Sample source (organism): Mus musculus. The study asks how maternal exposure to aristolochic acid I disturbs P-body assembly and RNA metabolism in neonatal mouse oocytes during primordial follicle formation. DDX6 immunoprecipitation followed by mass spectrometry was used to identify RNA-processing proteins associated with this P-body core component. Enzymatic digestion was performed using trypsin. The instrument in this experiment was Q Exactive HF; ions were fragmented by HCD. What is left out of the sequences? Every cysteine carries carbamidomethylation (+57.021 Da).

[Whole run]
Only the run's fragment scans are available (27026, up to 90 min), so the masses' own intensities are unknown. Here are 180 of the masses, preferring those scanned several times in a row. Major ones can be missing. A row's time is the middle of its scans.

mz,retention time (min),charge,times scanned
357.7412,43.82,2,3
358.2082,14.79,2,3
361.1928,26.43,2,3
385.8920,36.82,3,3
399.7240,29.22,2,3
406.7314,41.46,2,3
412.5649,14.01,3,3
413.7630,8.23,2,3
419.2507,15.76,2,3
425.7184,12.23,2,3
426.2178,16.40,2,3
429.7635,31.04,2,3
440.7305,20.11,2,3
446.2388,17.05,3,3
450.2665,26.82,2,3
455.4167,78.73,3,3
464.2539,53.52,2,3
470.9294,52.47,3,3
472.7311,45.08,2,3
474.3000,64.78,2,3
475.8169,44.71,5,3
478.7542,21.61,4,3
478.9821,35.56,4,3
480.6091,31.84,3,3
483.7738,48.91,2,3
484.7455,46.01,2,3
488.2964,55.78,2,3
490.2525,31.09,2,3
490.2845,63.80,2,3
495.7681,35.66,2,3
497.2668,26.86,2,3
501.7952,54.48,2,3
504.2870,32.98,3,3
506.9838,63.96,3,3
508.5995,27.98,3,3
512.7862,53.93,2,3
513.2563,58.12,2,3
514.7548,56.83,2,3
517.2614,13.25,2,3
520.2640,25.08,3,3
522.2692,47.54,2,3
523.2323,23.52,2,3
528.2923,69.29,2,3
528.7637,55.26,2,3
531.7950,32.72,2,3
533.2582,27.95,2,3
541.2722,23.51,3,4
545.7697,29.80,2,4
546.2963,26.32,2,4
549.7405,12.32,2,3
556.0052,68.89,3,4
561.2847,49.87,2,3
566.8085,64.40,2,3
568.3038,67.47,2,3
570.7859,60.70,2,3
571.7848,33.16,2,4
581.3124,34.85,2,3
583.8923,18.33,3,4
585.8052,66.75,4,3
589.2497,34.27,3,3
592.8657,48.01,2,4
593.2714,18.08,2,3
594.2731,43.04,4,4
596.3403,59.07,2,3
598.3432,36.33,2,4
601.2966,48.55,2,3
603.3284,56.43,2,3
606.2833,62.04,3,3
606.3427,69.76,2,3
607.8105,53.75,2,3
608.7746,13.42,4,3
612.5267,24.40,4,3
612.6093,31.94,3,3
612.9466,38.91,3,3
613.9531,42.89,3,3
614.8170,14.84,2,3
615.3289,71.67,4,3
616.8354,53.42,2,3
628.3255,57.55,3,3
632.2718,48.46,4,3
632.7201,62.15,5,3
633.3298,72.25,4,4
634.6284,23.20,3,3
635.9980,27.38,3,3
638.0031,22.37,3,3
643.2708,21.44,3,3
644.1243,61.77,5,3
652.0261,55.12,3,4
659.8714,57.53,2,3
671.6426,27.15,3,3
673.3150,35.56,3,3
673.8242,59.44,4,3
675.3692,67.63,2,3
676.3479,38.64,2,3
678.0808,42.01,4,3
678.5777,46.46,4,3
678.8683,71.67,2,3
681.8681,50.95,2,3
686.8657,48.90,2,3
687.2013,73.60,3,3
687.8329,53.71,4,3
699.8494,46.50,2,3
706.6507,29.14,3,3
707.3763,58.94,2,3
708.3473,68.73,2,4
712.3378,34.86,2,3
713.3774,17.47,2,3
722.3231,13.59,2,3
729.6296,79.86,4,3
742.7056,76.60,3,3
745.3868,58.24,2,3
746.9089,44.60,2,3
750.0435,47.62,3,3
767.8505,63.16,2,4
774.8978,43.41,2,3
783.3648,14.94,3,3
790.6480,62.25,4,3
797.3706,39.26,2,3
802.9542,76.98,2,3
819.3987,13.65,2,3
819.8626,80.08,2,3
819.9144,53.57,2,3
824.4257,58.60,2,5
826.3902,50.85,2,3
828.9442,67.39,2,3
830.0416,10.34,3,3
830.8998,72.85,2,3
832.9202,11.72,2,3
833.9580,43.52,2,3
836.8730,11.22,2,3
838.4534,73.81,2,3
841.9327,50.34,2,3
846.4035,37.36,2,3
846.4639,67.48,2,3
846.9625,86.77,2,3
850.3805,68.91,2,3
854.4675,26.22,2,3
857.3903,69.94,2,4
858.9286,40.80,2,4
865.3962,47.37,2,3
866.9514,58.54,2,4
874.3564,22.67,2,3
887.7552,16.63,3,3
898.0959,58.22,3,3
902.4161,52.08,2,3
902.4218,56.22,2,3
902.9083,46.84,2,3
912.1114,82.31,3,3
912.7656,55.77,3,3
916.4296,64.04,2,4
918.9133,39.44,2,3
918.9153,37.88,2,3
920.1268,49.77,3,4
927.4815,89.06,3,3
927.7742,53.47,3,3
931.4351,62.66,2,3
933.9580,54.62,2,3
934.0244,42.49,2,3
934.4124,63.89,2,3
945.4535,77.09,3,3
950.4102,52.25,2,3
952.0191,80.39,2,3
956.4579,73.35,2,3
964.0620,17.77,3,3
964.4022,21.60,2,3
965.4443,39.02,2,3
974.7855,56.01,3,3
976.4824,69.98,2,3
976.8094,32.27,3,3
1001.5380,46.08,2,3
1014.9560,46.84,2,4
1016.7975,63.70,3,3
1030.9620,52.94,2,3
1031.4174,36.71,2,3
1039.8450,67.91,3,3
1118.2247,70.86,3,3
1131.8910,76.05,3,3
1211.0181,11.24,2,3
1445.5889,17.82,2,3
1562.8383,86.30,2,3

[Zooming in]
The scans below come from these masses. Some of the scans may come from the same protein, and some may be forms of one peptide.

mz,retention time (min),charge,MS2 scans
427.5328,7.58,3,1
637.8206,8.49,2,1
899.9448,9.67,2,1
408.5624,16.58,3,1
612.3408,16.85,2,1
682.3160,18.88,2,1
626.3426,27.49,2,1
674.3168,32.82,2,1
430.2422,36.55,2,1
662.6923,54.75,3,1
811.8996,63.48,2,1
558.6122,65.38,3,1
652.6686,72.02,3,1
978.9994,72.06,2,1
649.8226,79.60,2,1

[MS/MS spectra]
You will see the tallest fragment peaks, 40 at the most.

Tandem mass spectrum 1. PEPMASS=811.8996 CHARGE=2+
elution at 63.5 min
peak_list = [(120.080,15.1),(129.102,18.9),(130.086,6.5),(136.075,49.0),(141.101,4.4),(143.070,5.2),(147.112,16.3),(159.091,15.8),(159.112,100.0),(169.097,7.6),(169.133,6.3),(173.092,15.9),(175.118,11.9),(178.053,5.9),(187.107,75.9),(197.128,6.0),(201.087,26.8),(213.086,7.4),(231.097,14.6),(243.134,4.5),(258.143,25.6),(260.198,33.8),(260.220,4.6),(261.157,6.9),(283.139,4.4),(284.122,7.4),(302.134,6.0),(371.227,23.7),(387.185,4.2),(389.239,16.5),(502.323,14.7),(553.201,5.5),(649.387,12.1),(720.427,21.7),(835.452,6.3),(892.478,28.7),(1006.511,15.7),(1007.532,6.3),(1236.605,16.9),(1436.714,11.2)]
Fragment ions:
m/z 147.11: y1 +K
m/z 260.20: y2 +L
m/z 389.24: y3 +E
m/z 502.32: y4 +L
m/z 649.39: y5 +F
m/z 720.43: y6 +A
m/z 835.45: y7 +D
m/z 892.48: y8 +G
m/z 1006.51: y9 +N
m/z 1236.61: y11 +TE
m/z 187.11: b2 +SV
m/z 258.14: b3 +A
m/z 387.19: b4 +E
m/z 129.10: y1-H2O
m/z 130.09: y1-NH3
m/z 371.23: y3-H2O
m/z 169.10: b2-H2O
m/z 159.11: a2
m/z 173.09: internal-AE-CO
m/z 201.09: internal-AE
m/z 213.09: internal-ET-H2O
m/z 231.10: internal-ET
m/z 243.13: internal-LE
m/z 261.16: internal-FL
m/z 284.12: internal-AET-H2O
m/z 302.13: internal-AET
m/z 120.08: imm(F)
Possible identities: {"SVAETENGDAFLELK": "99%"}
Protein: Eukaryotic translation initiation factor 4E transporter (Eif4enif1, Q9EST3)

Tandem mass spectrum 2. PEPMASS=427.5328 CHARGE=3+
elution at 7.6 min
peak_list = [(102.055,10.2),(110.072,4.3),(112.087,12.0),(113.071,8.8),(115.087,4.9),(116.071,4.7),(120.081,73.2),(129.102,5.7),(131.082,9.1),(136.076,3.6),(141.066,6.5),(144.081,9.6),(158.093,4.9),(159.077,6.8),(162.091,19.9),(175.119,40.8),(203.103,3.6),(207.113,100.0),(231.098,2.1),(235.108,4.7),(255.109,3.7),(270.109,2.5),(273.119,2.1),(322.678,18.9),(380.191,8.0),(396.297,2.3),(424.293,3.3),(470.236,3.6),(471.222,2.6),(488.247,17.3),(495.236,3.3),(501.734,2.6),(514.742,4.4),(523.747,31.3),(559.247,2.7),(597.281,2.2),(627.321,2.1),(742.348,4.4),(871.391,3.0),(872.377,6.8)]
Fragment ions:
m/z 175.12: y1 +R
m/z 488.25: y4 +PTD
m/z 322.68: y5²⁺ +R
m/z 380.19: y6²⁺ +D
m/z 495.24: y8²⁺ +TE
m/z 523.75: y9²⁺ +G
m/z 597.28: y10²⁺ +F
m/z 235.11: b2 +SF
m/z 158.09: y1-NH3
m/z 273.12: y2-NH3
m/z 470.24: y4-H2O
m/z 471.22: y4-NH3
m/z 627.32: y5-NH3
m/z 742.35: y6-NH3
m/z 871.39: y7-NH3
m/z 514.74: y9-H2O²⁺
m/z 207.11: a2
m/z 131.08: internal-GT-CO
m/z 141.07: internal-GT-H2O
m/z 159.08: internal-GT
m/z 203.10: internal-TE-CO
m/z 231.10: internal-TE
m/z 102.06: imm(E)
m/z 112.09: imm(R-NH3)
m/z 120.08: imm(F)
Possible identities: {"SFGTEDRPTDR": "99%"}
Protein: Protein LSM14 homolog B (Lsm14b, Q8CGC4) (or a close relative)

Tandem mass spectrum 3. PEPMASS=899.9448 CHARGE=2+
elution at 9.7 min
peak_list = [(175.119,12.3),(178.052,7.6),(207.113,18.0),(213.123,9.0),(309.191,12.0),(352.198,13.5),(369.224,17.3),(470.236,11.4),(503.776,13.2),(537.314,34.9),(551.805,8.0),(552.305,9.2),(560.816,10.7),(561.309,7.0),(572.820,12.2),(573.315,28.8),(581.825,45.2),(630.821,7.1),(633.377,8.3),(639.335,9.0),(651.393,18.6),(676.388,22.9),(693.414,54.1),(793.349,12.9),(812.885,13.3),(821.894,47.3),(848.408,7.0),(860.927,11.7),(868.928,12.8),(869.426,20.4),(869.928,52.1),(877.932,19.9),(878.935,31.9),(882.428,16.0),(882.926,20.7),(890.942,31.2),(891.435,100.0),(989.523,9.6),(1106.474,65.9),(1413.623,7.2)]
Against scan 2, the neutral mass is about 518.30 Da heavier. Shared peaks include that scan's y1. Moved by the same mass, divided by the ion's charge: scan 2's y5²⁺ to 581.83 (y10²⁺ here), y6²⁺ to 639.34 (y11²⁺ here).
Fragment ions:
m/z 175.12: y1 +R
m/z 369.22: y3 +PP
m/z 537.31: y5 +PA
m/z 693.41: y6 +R
m/z 503.78: y9²⁺ +PTD
m/z 581.83: y10²⁺ +R
m/z 639.34: y11²⁺ +D
m/z 793.35: b7
m/z 1106.47: b10 +PTD
m/z 812.89: b15²⁺
m/z 352.20: y3-NH3
m/z 676.39: y6-NH3
m/z 989.52: y9-NH3
m/z 572.82: y10-H2O²⁺
m/z 573.32: y10-NH3²⁺
m/z 630.82: y11-NH3²⁺
m/z 207.11: a2
m/z 890.94: p-H2O²⁺
m/z 891.44: p-NH3²⁺
m/z 470.24: internal-DRPT
Possible identities: {"SFGTEDRPTDRPAPPR": "90%"}
Protein: Protein LSM14 homolog B (Lsm14b, Q8CGC4)

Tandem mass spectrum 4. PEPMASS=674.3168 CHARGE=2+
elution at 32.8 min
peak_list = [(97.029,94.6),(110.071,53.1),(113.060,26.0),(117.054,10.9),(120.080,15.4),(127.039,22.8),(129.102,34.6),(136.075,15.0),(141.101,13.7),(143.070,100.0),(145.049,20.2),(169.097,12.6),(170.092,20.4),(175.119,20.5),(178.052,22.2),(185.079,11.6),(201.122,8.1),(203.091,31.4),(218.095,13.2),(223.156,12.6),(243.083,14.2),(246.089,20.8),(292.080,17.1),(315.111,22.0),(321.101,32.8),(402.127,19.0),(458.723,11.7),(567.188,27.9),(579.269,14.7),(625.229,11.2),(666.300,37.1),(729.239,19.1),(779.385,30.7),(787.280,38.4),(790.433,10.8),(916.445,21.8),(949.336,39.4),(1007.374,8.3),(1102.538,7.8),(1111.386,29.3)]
Fragment ions:
m/z 175.12: y1 +R
m/z 579.27: y4 +PCF
m/z 666.30: y5 +S
m/z 779.39: y6 +L
m/z 916.45: y7 +H
m/z 458.72: y7²⁺
m/z 1102.54: y9 +SV
m/z 246.09: b2 +NM
m/z 315.11: b3-H2O
m/z 218.10: a2
m/z 110.07: imm(H)
m/z 120.08: imm(F)
Possible identities: {"NMSVHLSPCFR": "99%"}
Protein: Small ribosomal subunit protein uS17 (Rps11, P62281)

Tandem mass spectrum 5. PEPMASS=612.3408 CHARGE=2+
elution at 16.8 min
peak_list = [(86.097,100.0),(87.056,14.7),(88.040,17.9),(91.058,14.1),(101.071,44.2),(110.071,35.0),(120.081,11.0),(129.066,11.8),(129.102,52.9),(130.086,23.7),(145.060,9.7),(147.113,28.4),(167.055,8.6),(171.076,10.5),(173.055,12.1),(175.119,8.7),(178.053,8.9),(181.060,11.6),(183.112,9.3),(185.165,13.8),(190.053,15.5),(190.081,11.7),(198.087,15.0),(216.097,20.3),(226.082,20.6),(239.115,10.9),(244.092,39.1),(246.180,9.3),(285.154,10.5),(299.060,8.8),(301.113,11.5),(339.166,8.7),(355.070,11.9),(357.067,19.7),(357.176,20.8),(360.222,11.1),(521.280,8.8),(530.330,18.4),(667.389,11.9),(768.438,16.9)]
Fragment ions:
m/z 147.11: y1 +K
m/z 246.18: y2 +V
m/z 360.22: y3 +N
m/z 530.33: y5 +GI
m/z 667.39: y6 +H
m/z 768.44: y7 +T
m/z 244.09: b2 +QD
m/z 357.18: b3 +L
m/z 129.10: y1-H2O
m/z 130.09: y1-NH3
m/z 226.08: b2-H2O
m/z 339.17: b3-H2O
m/z 101.07: a1
m/z 216.10: a2
m/z 239.12: internal-TH
m/z 285.15: internal-GIN
m/z 86.10: imm(L/I)
m/z 87.06: imm(N)
m/z 88.04: imm(D)
m/z 110.07: imm(H)
Possible identities: {"QDLVTHGINVK": "99%"}
Protein: Probable cysteine--tRNA ligase, mitochondrial (Cars2, Q8BYM8)

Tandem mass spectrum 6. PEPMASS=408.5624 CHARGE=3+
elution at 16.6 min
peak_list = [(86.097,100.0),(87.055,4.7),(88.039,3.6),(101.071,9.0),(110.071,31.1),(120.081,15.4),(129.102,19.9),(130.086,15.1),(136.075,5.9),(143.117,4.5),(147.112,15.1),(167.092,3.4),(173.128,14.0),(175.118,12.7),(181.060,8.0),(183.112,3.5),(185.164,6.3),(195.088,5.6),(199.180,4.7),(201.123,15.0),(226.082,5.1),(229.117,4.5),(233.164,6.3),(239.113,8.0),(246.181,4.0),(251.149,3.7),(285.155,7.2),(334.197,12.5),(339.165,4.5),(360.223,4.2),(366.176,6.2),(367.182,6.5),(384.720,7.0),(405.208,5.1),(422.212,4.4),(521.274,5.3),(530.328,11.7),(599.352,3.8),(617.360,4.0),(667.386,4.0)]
The same neutral mass as scan 5, at another charge and at about the same time. Shared peaks include scan 5's y1, y2, y3, y5 and y6.
Fragment ions:
m/z 147.11: y1 +K
m/z 246.18: y2 +V
m/z 360.22: y3 +N
m/z 530.33: y5 +GI
m/z 667.39: y6 +H
m/z 334.20: y6²⁺
m/z 384.72: y7²⁺ +T
m/z 129.10: y1-H2O
m/z 130.09: y1-NH3
m/z 226.08: b2-H2O
m/z 339.17: b3-H2O
m/z 367.18: b7-H2O²⁺
m/z 101.07: a1
m/z 167.09: internal-HG-CO
m/z 173.13: internal-VT-CO
m/z 183.11: internal-VT-H2O
m/z 195.09: internal-HG
m/z 201.12: internal-VT
m/z 229.12: internal-DL
m/z 239.11: internal-TH
m/z 285.16: internal-GIN
m/z 422.21: internal-HGIN
m/z 86.10: imm(L/I)
m/z 87.06: imm(N)
m/z 88.04: imm(D)
m/z 110.07: imm(H)
Possible identities: {"QDLVTHGINVK": "99%"}
Protein: Probable cysteine--tRNA ligase, mitochondrial (Cars2, Q8BYM8)

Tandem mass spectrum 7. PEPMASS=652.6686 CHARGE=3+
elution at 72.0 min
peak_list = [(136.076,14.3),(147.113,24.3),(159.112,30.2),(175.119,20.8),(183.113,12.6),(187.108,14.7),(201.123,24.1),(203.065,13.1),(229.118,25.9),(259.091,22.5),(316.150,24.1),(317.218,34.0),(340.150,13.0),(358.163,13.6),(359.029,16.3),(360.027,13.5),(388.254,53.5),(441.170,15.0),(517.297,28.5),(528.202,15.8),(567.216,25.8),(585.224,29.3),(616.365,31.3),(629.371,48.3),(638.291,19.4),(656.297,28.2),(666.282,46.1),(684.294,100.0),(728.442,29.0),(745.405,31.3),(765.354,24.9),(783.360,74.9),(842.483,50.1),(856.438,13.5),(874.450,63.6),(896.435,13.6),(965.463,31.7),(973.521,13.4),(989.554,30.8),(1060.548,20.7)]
Fragment ions:
m/z 147.11: y1 +K
m/z 317.22: y3 +GL
m/z 159.11: y3²⁺
m/z 388.25: y4 +A
m/z 517.30: y5 +E
m/z 616.37: y6 +V
m/z 745.41: y7 +E
m/z 874.45: y8 +E
m/z 973.52: y9 +V
m/z 1060.55: y10 +S
m/z 441.17: b4
m/z 528.20: b5 +S
m/z 585.22: b6 +G
m/z 684.29: b7 +V
m/z 783.36: b8 +V
m/z 896.44: b9 +L
m/z 856.44: y8-H2O
m/z 567.22: b6-H2O
m/z 666.28: b7-H2O
m/z 765.35: b8-H2O
m/z 965.46: b10-H2O
m/z 656.30: a7
m/z 183.11: internal-LS-H2O
m/z 187.11: internal-SV
m/z 201.12: internal-LS
m/z 229.12: internal-VE
m/z 259.09: internal-EE
m/z 316.15: internal-SVE
m/z 340.15: internal-VEE-H2O
m/z 358.16: internal-VEE
Possible identities: {"ESSHSGVVLSVEEVEAGLK": "99%"}
Protein: Eukaryotic translation initiation factor 4E transporter (Eif4enif1, Q9EST3)

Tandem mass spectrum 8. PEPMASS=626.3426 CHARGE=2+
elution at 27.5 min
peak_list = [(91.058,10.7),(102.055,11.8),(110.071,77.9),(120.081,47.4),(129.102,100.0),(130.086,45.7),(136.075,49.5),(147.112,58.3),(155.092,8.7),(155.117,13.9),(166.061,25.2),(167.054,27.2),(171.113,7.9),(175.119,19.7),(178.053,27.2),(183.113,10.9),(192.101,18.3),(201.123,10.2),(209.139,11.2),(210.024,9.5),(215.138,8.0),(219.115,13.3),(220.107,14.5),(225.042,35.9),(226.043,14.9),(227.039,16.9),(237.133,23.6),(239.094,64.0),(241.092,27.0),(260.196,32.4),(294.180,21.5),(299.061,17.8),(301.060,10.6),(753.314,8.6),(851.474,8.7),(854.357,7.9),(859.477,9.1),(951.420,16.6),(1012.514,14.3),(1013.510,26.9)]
Fragment ions:
m/z 147.11: y1 +K
m/z 260.20: y2 +I
m/z 859.48: y7
m/z 129.10: y1-H2O
m/z 130.09: y1-NH3
m/z 102.06: imm(E)
m/z 136.08: imm(Y)
Possible identities: {"YTKEELLDIK": "90%"}
Protein: Eukaryotic translation initiation factor 4E transporter (Eif4enif1, Q9EST3)

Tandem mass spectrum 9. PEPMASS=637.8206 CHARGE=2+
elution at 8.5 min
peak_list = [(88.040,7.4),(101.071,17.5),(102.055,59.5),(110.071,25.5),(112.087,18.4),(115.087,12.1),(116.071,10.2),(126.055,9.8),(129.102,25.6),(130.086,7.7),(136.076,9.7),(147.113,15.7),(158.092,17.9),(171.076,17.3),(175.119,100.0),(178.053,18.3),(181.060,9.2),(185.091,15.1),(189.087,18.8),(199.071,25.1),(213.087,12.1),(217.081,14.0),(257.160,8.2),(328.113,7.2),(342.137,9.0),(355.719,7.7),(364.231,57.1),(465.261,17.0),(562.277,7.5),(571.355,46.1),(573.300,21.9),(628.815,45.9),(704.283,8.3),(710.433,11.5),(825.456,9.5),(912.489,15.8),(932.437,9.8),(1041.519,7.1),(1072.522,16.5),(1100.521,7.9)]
Fragment ions:
m/z 175.12: y1 +R
m/z 571.36: y5
m/z 364.23: y6²⁺ +R
m/z 465.26: y8²⁺ +SD
m/z 573.30: y10²⁺ +SE
m/z 217.08: b2 +ES
m/z 704.28: b6
m/z 1100.52: b10
m/z 158.09: y1-NH3
m/z 257.16: y2-NH3
m/z 710.43: y6-NH3
m/z 355.72: y6-NH3²⁺
m/z 825.46: y7-NH3
m/z 912.49: y8-NH3
m/z 199.07: b2-H2O
m/z 328.11: b3-H2O
m/z 102.06: a1
m/z 189.09: a2
m/z 1072.52: a10
m/z 628.82: p-H2O²⁺
m/z 185.09: internal-PS
m/z 88.04: imm(D)
m/z 112.09: imm(R-NH3)
Possible identities: {"ESESDRPSLVR": "99%"}
Protein: Eukaryotic translation initiation factor 4E transporter (Eif4enif1, Q9EST3)

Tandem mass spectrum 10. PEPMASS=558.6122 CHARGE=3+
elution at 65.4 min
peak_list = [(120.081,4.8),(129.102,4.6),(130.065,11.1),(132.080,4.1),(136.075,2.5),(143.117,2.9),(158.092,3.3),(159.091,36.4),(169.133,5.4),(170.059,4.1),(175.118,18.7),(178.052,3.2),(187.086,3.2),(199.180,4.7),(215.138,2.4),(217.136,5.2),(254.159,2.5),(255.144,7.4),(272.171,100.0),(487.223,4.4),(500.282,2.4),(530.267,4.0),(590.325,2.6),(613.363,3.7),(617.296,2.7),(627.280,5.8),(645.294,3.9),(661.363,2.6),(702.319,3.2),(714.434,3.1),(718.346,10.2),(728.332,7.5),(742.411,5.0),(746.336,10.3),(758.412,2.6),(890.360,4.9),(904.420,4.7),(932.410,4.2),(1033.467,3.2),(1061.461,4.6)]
Fragment ions:
m/z 175.12: y1 +R
m/z 272.17: y2 +P
m/z 500.28: y4 +LD
m/z 613.36: y5 +L
m/z 742.41: y6 +E
m/z 487.22: b5
m/z 645.29: b7 +AS
m/z 746.34: b8 +T
m/z 932.41: b9 +W
m/z 1061.46: b10 +E
m/z 158.09: y1-NH3
m/z 254.16: y2-H2O
m/z 255.14: y2-NH3
m/z 627.28: b7-H2O
m/z 728.33: b8-H2O
m/z 617.30: a7
m/z 718.35: a8
m/z 904.42: a9
m/z 1033.47: a10
m/z 159.09: imm(W)
Possible identities: {"DRGSAASTWELLDPR": "99%"}
Protein: Probable cysteine--tRNA ligase, mitochondrial (Cars2, Q8BYM8)

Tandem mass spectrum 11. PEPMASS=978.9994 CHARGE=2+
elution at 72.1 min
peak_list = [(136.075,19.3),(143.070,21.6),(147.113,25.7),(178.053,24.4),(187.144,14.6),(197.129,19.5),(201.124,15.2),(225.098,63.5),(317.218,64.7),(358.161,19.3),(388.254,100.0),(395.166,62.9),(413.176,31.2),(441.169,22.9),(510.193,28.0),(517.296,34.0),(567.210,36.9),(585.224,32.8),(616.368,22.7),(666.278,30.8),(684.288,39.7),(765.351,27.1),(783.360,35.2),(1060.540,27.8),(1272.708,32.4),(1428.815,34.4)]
Fragment ions:
m/z 147.11: y1 +K
m/z 317.22: y3 +GL
m/z 388.25: y4 +A
m/z 517.30: y5 +E
m/z 616.37: y6 +V
m/z 1060.54: y10
m/z 1272.71: y12 +VL
m/z 1428.82: y14 +GV
m/z 441.17: b4
m/z 585.22: b6 +SG
m/z 684.29: b7 +V
m/z 783.36: b8 +V
m/z 510.19: b5-H2O
m/z 567.21: b6-H2O
m/z 666.28: b7-H2O
m/z 765.35: b8-H2O
m/z 413.18: a4
m/z 201.12: internal-LS
m/z 225.10: internal-SH
m/z 358.16: internal-VEE
Possible identities: {"ESSHSGVVLSVEEVEAGLK as its M+1 isotope": "99%"}
Protein: Eukaryotic translation initiation factor 4E transporter (Eif4enif1, Q9EST3)

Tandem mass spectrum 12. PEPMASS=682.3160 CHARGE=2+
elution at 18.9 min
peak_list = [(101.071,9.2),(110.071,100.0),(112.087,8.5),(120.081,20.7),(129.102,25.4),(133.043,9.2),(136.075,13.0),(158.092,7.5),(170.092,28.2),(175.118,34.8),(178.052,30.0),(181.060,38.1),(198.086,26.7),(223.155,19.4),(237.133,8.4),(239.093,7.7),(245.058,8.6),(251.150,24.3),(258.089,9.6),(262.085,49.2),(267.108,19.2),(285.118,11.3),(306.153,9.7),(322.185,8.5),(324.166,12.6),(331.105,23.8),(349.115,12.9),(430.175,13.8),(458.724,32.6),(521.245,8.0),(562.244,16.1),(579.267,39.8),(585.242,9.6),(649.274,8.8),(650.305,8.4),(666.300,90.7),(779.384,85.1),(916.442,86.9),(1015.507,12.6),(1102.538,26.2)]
Compared with scan 4, this peptide measures about 16.00 Da heavier. Recurring here: scan 4's y1, y4, y5, y6, y7, y7²⁺ and y9. Shifted by that mass: that scan's b2 to 262.09.
Fragment ions:
m/z 175.12: y1 +R
m/z 322.19: y2 +F
m/z 579.27: y4 +PC
m/z 666.30: y5 +S
m/z 779.38: y6 +L
m/z 916.44: y7 +H
m/z 458.72: y7²⁺
m/z 1015.51: y8 +V
m/z 1102.54: y9 +S
m/z 262.09: b2 +NM[+15.9949]
m/z 349.12: b3 +S
m/z 585.24: b5 +VH
m/z 158.09: y1-NH3
m/z 562.24: y4-NH3
m/z 649.27: y5-NH3
m/z 198.09: b2-CH4SO
m/z 245.06: b2-NH3
m/z 285.12: b3-CH4SO
m/z 331.11: b3-H2O
m/z 430.18: b4-H2O
m/z 521.25: b5-CH4SO
m/z 223.16: internal-HL-CO
m/z 237.13: internal-VH
m/z 251.15: internal-HL
m/z 258.09: internal-PC
m/z 306.15: internal-SVH-H2O
m/z 324.17: internal-SVH
m/z 110.07: imm(H)
m/z 112.09: imm(R-NH3)
m/z 120.08: imm(F)
m/z 133.04: imm(C(cam))
Possible identities: {"NM[+15.9949]SVHLSPCFR": "99%"}
Protein: Small ribosomal subunit protein uS17 (Rps11, P62281)

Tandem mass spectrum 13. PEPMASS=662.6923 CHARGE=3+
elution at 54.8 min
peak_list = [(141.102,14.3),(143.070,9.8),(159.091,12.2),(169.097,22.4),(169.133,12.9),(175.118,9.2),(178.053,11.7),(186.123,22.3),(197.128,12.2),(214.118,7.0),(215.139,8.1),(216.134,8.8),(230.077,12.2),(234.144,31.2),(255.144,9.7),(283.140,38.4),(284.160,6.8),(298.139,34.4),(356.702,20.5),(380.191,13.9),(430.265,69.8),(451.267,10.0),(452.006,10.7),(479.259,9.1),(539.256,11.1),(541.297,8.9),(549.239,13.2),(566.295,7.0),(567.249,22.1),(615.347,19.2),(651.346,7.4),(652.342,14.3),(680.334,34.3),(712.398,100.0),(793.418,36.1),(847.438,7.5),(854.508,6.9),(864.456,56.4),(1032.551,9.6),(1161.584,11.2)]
Fragment ions:
m/z 234.14: y2 +SK
m/z 430.27: y4 +PV
m/z 615.35: y6 +GQ
m/z 712.40: y7 +P
m/z 356.70: y7²⁺
m/z 214.12: b2 +NV
m/z 567.25: b5 +ESH
m/z 680.33: b6 +L
m/z 793.42: b7 +L
m/z 864.46: b8 +A
m/z 1032.55: b10 +PA
m/z 1161.58: b11 +E
m/z 216.13: y2-H2O
m/z 541.30: y5-NH3
m/z 549.24: b5-H2O
m/z 186.12: a2
m/z 539.26: a5
m/z 652.34: a6
m/z 141.10: internal-AP-CO
m/z 169.10: internal-AP
m/z 169.13: internal-PV-CO
m/z 197.13: internal-PV
m/z 283.14: internal-PGQ
m/z 284.16: internal-PVS
m/z 298.14: internal-PAE
m/z 380.19: internal-PGQP
m/z 451.27: internal-SHLL
m/z 479.26: internal-PGQPV
m/z 566.30: internal-PGQPVS
Possible identities: {"NVESHLLAPAEIPGQPVSK": "99%"}
Protein: Eukaryotic translation initiation factor 4E transporter (Eif4enif1, Q9EST3)

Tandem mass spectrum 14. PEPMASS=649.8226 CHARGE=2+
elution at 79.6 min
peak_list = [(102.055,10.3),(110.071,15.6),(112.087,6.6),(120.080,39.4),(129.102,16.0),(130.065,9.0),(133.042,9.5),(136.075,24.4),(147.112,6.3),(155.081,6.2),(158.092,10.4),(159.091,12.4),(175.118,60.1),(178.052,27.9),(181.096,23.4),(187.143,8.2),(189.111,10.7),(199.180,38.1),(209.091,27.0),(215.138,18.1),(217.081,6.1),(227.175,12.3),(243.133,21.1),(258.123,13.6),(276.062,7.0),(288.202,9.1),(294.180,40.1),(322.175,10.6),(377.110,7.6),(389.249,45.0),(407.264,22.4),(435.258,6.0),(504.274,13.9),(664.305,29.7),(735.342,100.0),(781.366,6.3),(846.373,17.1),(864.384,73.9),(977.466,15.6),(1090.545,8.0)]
Fragment ions:
m/z 175.12: y1 +R
m/z 288.20: y2 +L
m/z 389.25: y3 +T
m/z 504.27: y4 +D
m/z 664.31: y5 +C
m/z 735.34: y6 +A
m/z 864.38: y7 +E
m/z 977.47: y8 +L
m/z 1090.55: y9 +L
m/z 209.09: b2 +[-17.0265]-QP
m/z 322.18: b3 +L
m/z 435.26: b4 +L
m/z 158.09: y1-NH3
m/z 846.37: y7-H2O
m/z 181.10: a2
m/z 294.18: a3
m/z 407.26: a4
m/z 187.14: internal-TL-CO
m/z 199.18: internal-LL-CO
m/z 215.14: internal-TL
m/z 217.08: internal-DT
m/z 227.18: internal-LL
m/z 243.13: internal-LE
m/z 276.06: internal-CD
m/z 377.11: internal-CDT
m/z 102.06: imm(E)
m/z 112.09: imm(R-NH3)
m/z 133.04: imm(C(cam))
Possible identities: {"[-17.0265]-QPLLEACDTLR": "99%"}
Protein: Probable cysteine--tRNA ligase, mitochondrial (Cars2, Q8BYM8)

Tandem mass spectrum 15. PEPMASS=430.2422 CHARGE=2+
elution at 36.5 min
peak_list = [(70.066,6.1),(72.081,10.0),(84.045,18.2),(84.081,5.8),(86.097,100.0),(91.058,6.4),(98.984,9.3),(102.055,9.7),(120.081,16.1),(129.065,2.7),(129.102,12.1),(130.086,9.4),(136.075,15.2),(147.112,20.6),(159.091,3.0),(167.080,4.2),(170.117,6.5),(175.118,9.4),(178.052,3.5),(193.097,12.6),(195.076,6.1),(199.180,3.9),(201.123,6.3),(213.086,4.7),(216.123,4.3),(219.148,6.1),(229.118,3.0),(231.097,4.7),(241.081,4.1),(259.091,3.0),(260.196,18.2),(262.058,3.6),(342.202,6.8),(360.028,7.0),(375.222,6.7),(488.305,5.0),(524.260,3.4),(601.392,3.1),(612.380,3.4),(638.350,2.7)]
Fragment ions:
m/z 147.11: y1 +K
m/z 260.20: y2 +I
m/z 375.22: y3 +D
m/z 488.31: y4 +L
m/z 601.39: y5 +L
m/z 259.09: b2 +EE
m/z 129.10: y1-H2O
m/z 130.09: y1-NH3
m/z 241.08: b2-H2O
m/z 102.06: a1
m/z 231.10: a2
m/z 201.12: internal-LD-CO
m/z 229.12: internal-LD
m/z 342.20: internal-LLD
m/z 84.05: imm(E-H2O)
m/z 84.08: imm(K-NH3)
m/z 86.10: imm(L/I)
Possible identities: {"EELLDIK": "98%"}
Protein: Eukaryotic translation initiation factor 4E transporter (Eif4enif1, Q9EST3) (or a close relative)

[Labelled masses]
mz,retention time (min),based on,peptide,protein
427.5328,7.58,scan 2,SFGTEDRPTDR,Lsm14b (or a close relative)
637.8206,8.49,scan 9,ESESDRPSLVR,Eif4enif1
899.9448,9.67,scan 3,SFGTEDRPTDRPAPPR,Lsm14b
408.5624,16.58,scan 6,QDLVTHGINVK,Cars2
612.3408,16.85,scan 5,QDLVTHGINVK,Cars2
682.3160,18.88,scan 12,NM[+15.9949]SVHLSPCFR,Rps11
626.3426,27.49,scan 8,YTKEELLDIK,Eif4enif1
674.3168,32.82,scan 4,NMSVHLSPCFR,Rps11
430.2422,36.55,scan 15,EELLDIK,Eif4enif1 (or a close relative)
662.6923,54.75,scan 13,NVESHLLAPAEIPGQPVSK,Eif4enif1
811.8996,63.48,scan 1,SVAETENGDAFLELK,Eif4enif1
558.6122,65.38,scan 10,DRGSAASTWELLDPR,Cars2
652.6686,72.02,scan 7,ESSHSGVVLSVEEVEAGLK,Eif4enif1
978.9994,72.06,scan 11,ESSHSGVVLSVEEVEAGLK as its M+1 isotope,Eif4enif1
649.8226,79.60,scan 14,[-17.0265]-QPLLEACDTLR,Cars2

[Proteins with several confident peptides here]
- Scans 1, 7, 8, 9, 11, 13 and 15: 6 peptides of Eukaryotic translation initiation factor 4E transporter (Eif4enif1, Q9EST3). These scans cover residues 4-18, 29-38, 85-95, 424-442 and 505-523 of its 983 residues. 1 of the peptides could also come from a close relative.
- Scans 2 and 3: 2 peptides of Protein LSM14 homolog B (Lsm14b, Q8CGC4). These scans cover residues 45-60 of its 385 residues. 1 of the peptides could also come from a close relative.
- Scans 5, 6, 10 and 14: 3 peptides of Probable cysteine--tRNA ligase, mitochondrial (Cars2, Q8BYM8). These scans cover residues 505-541 of its 551 residues.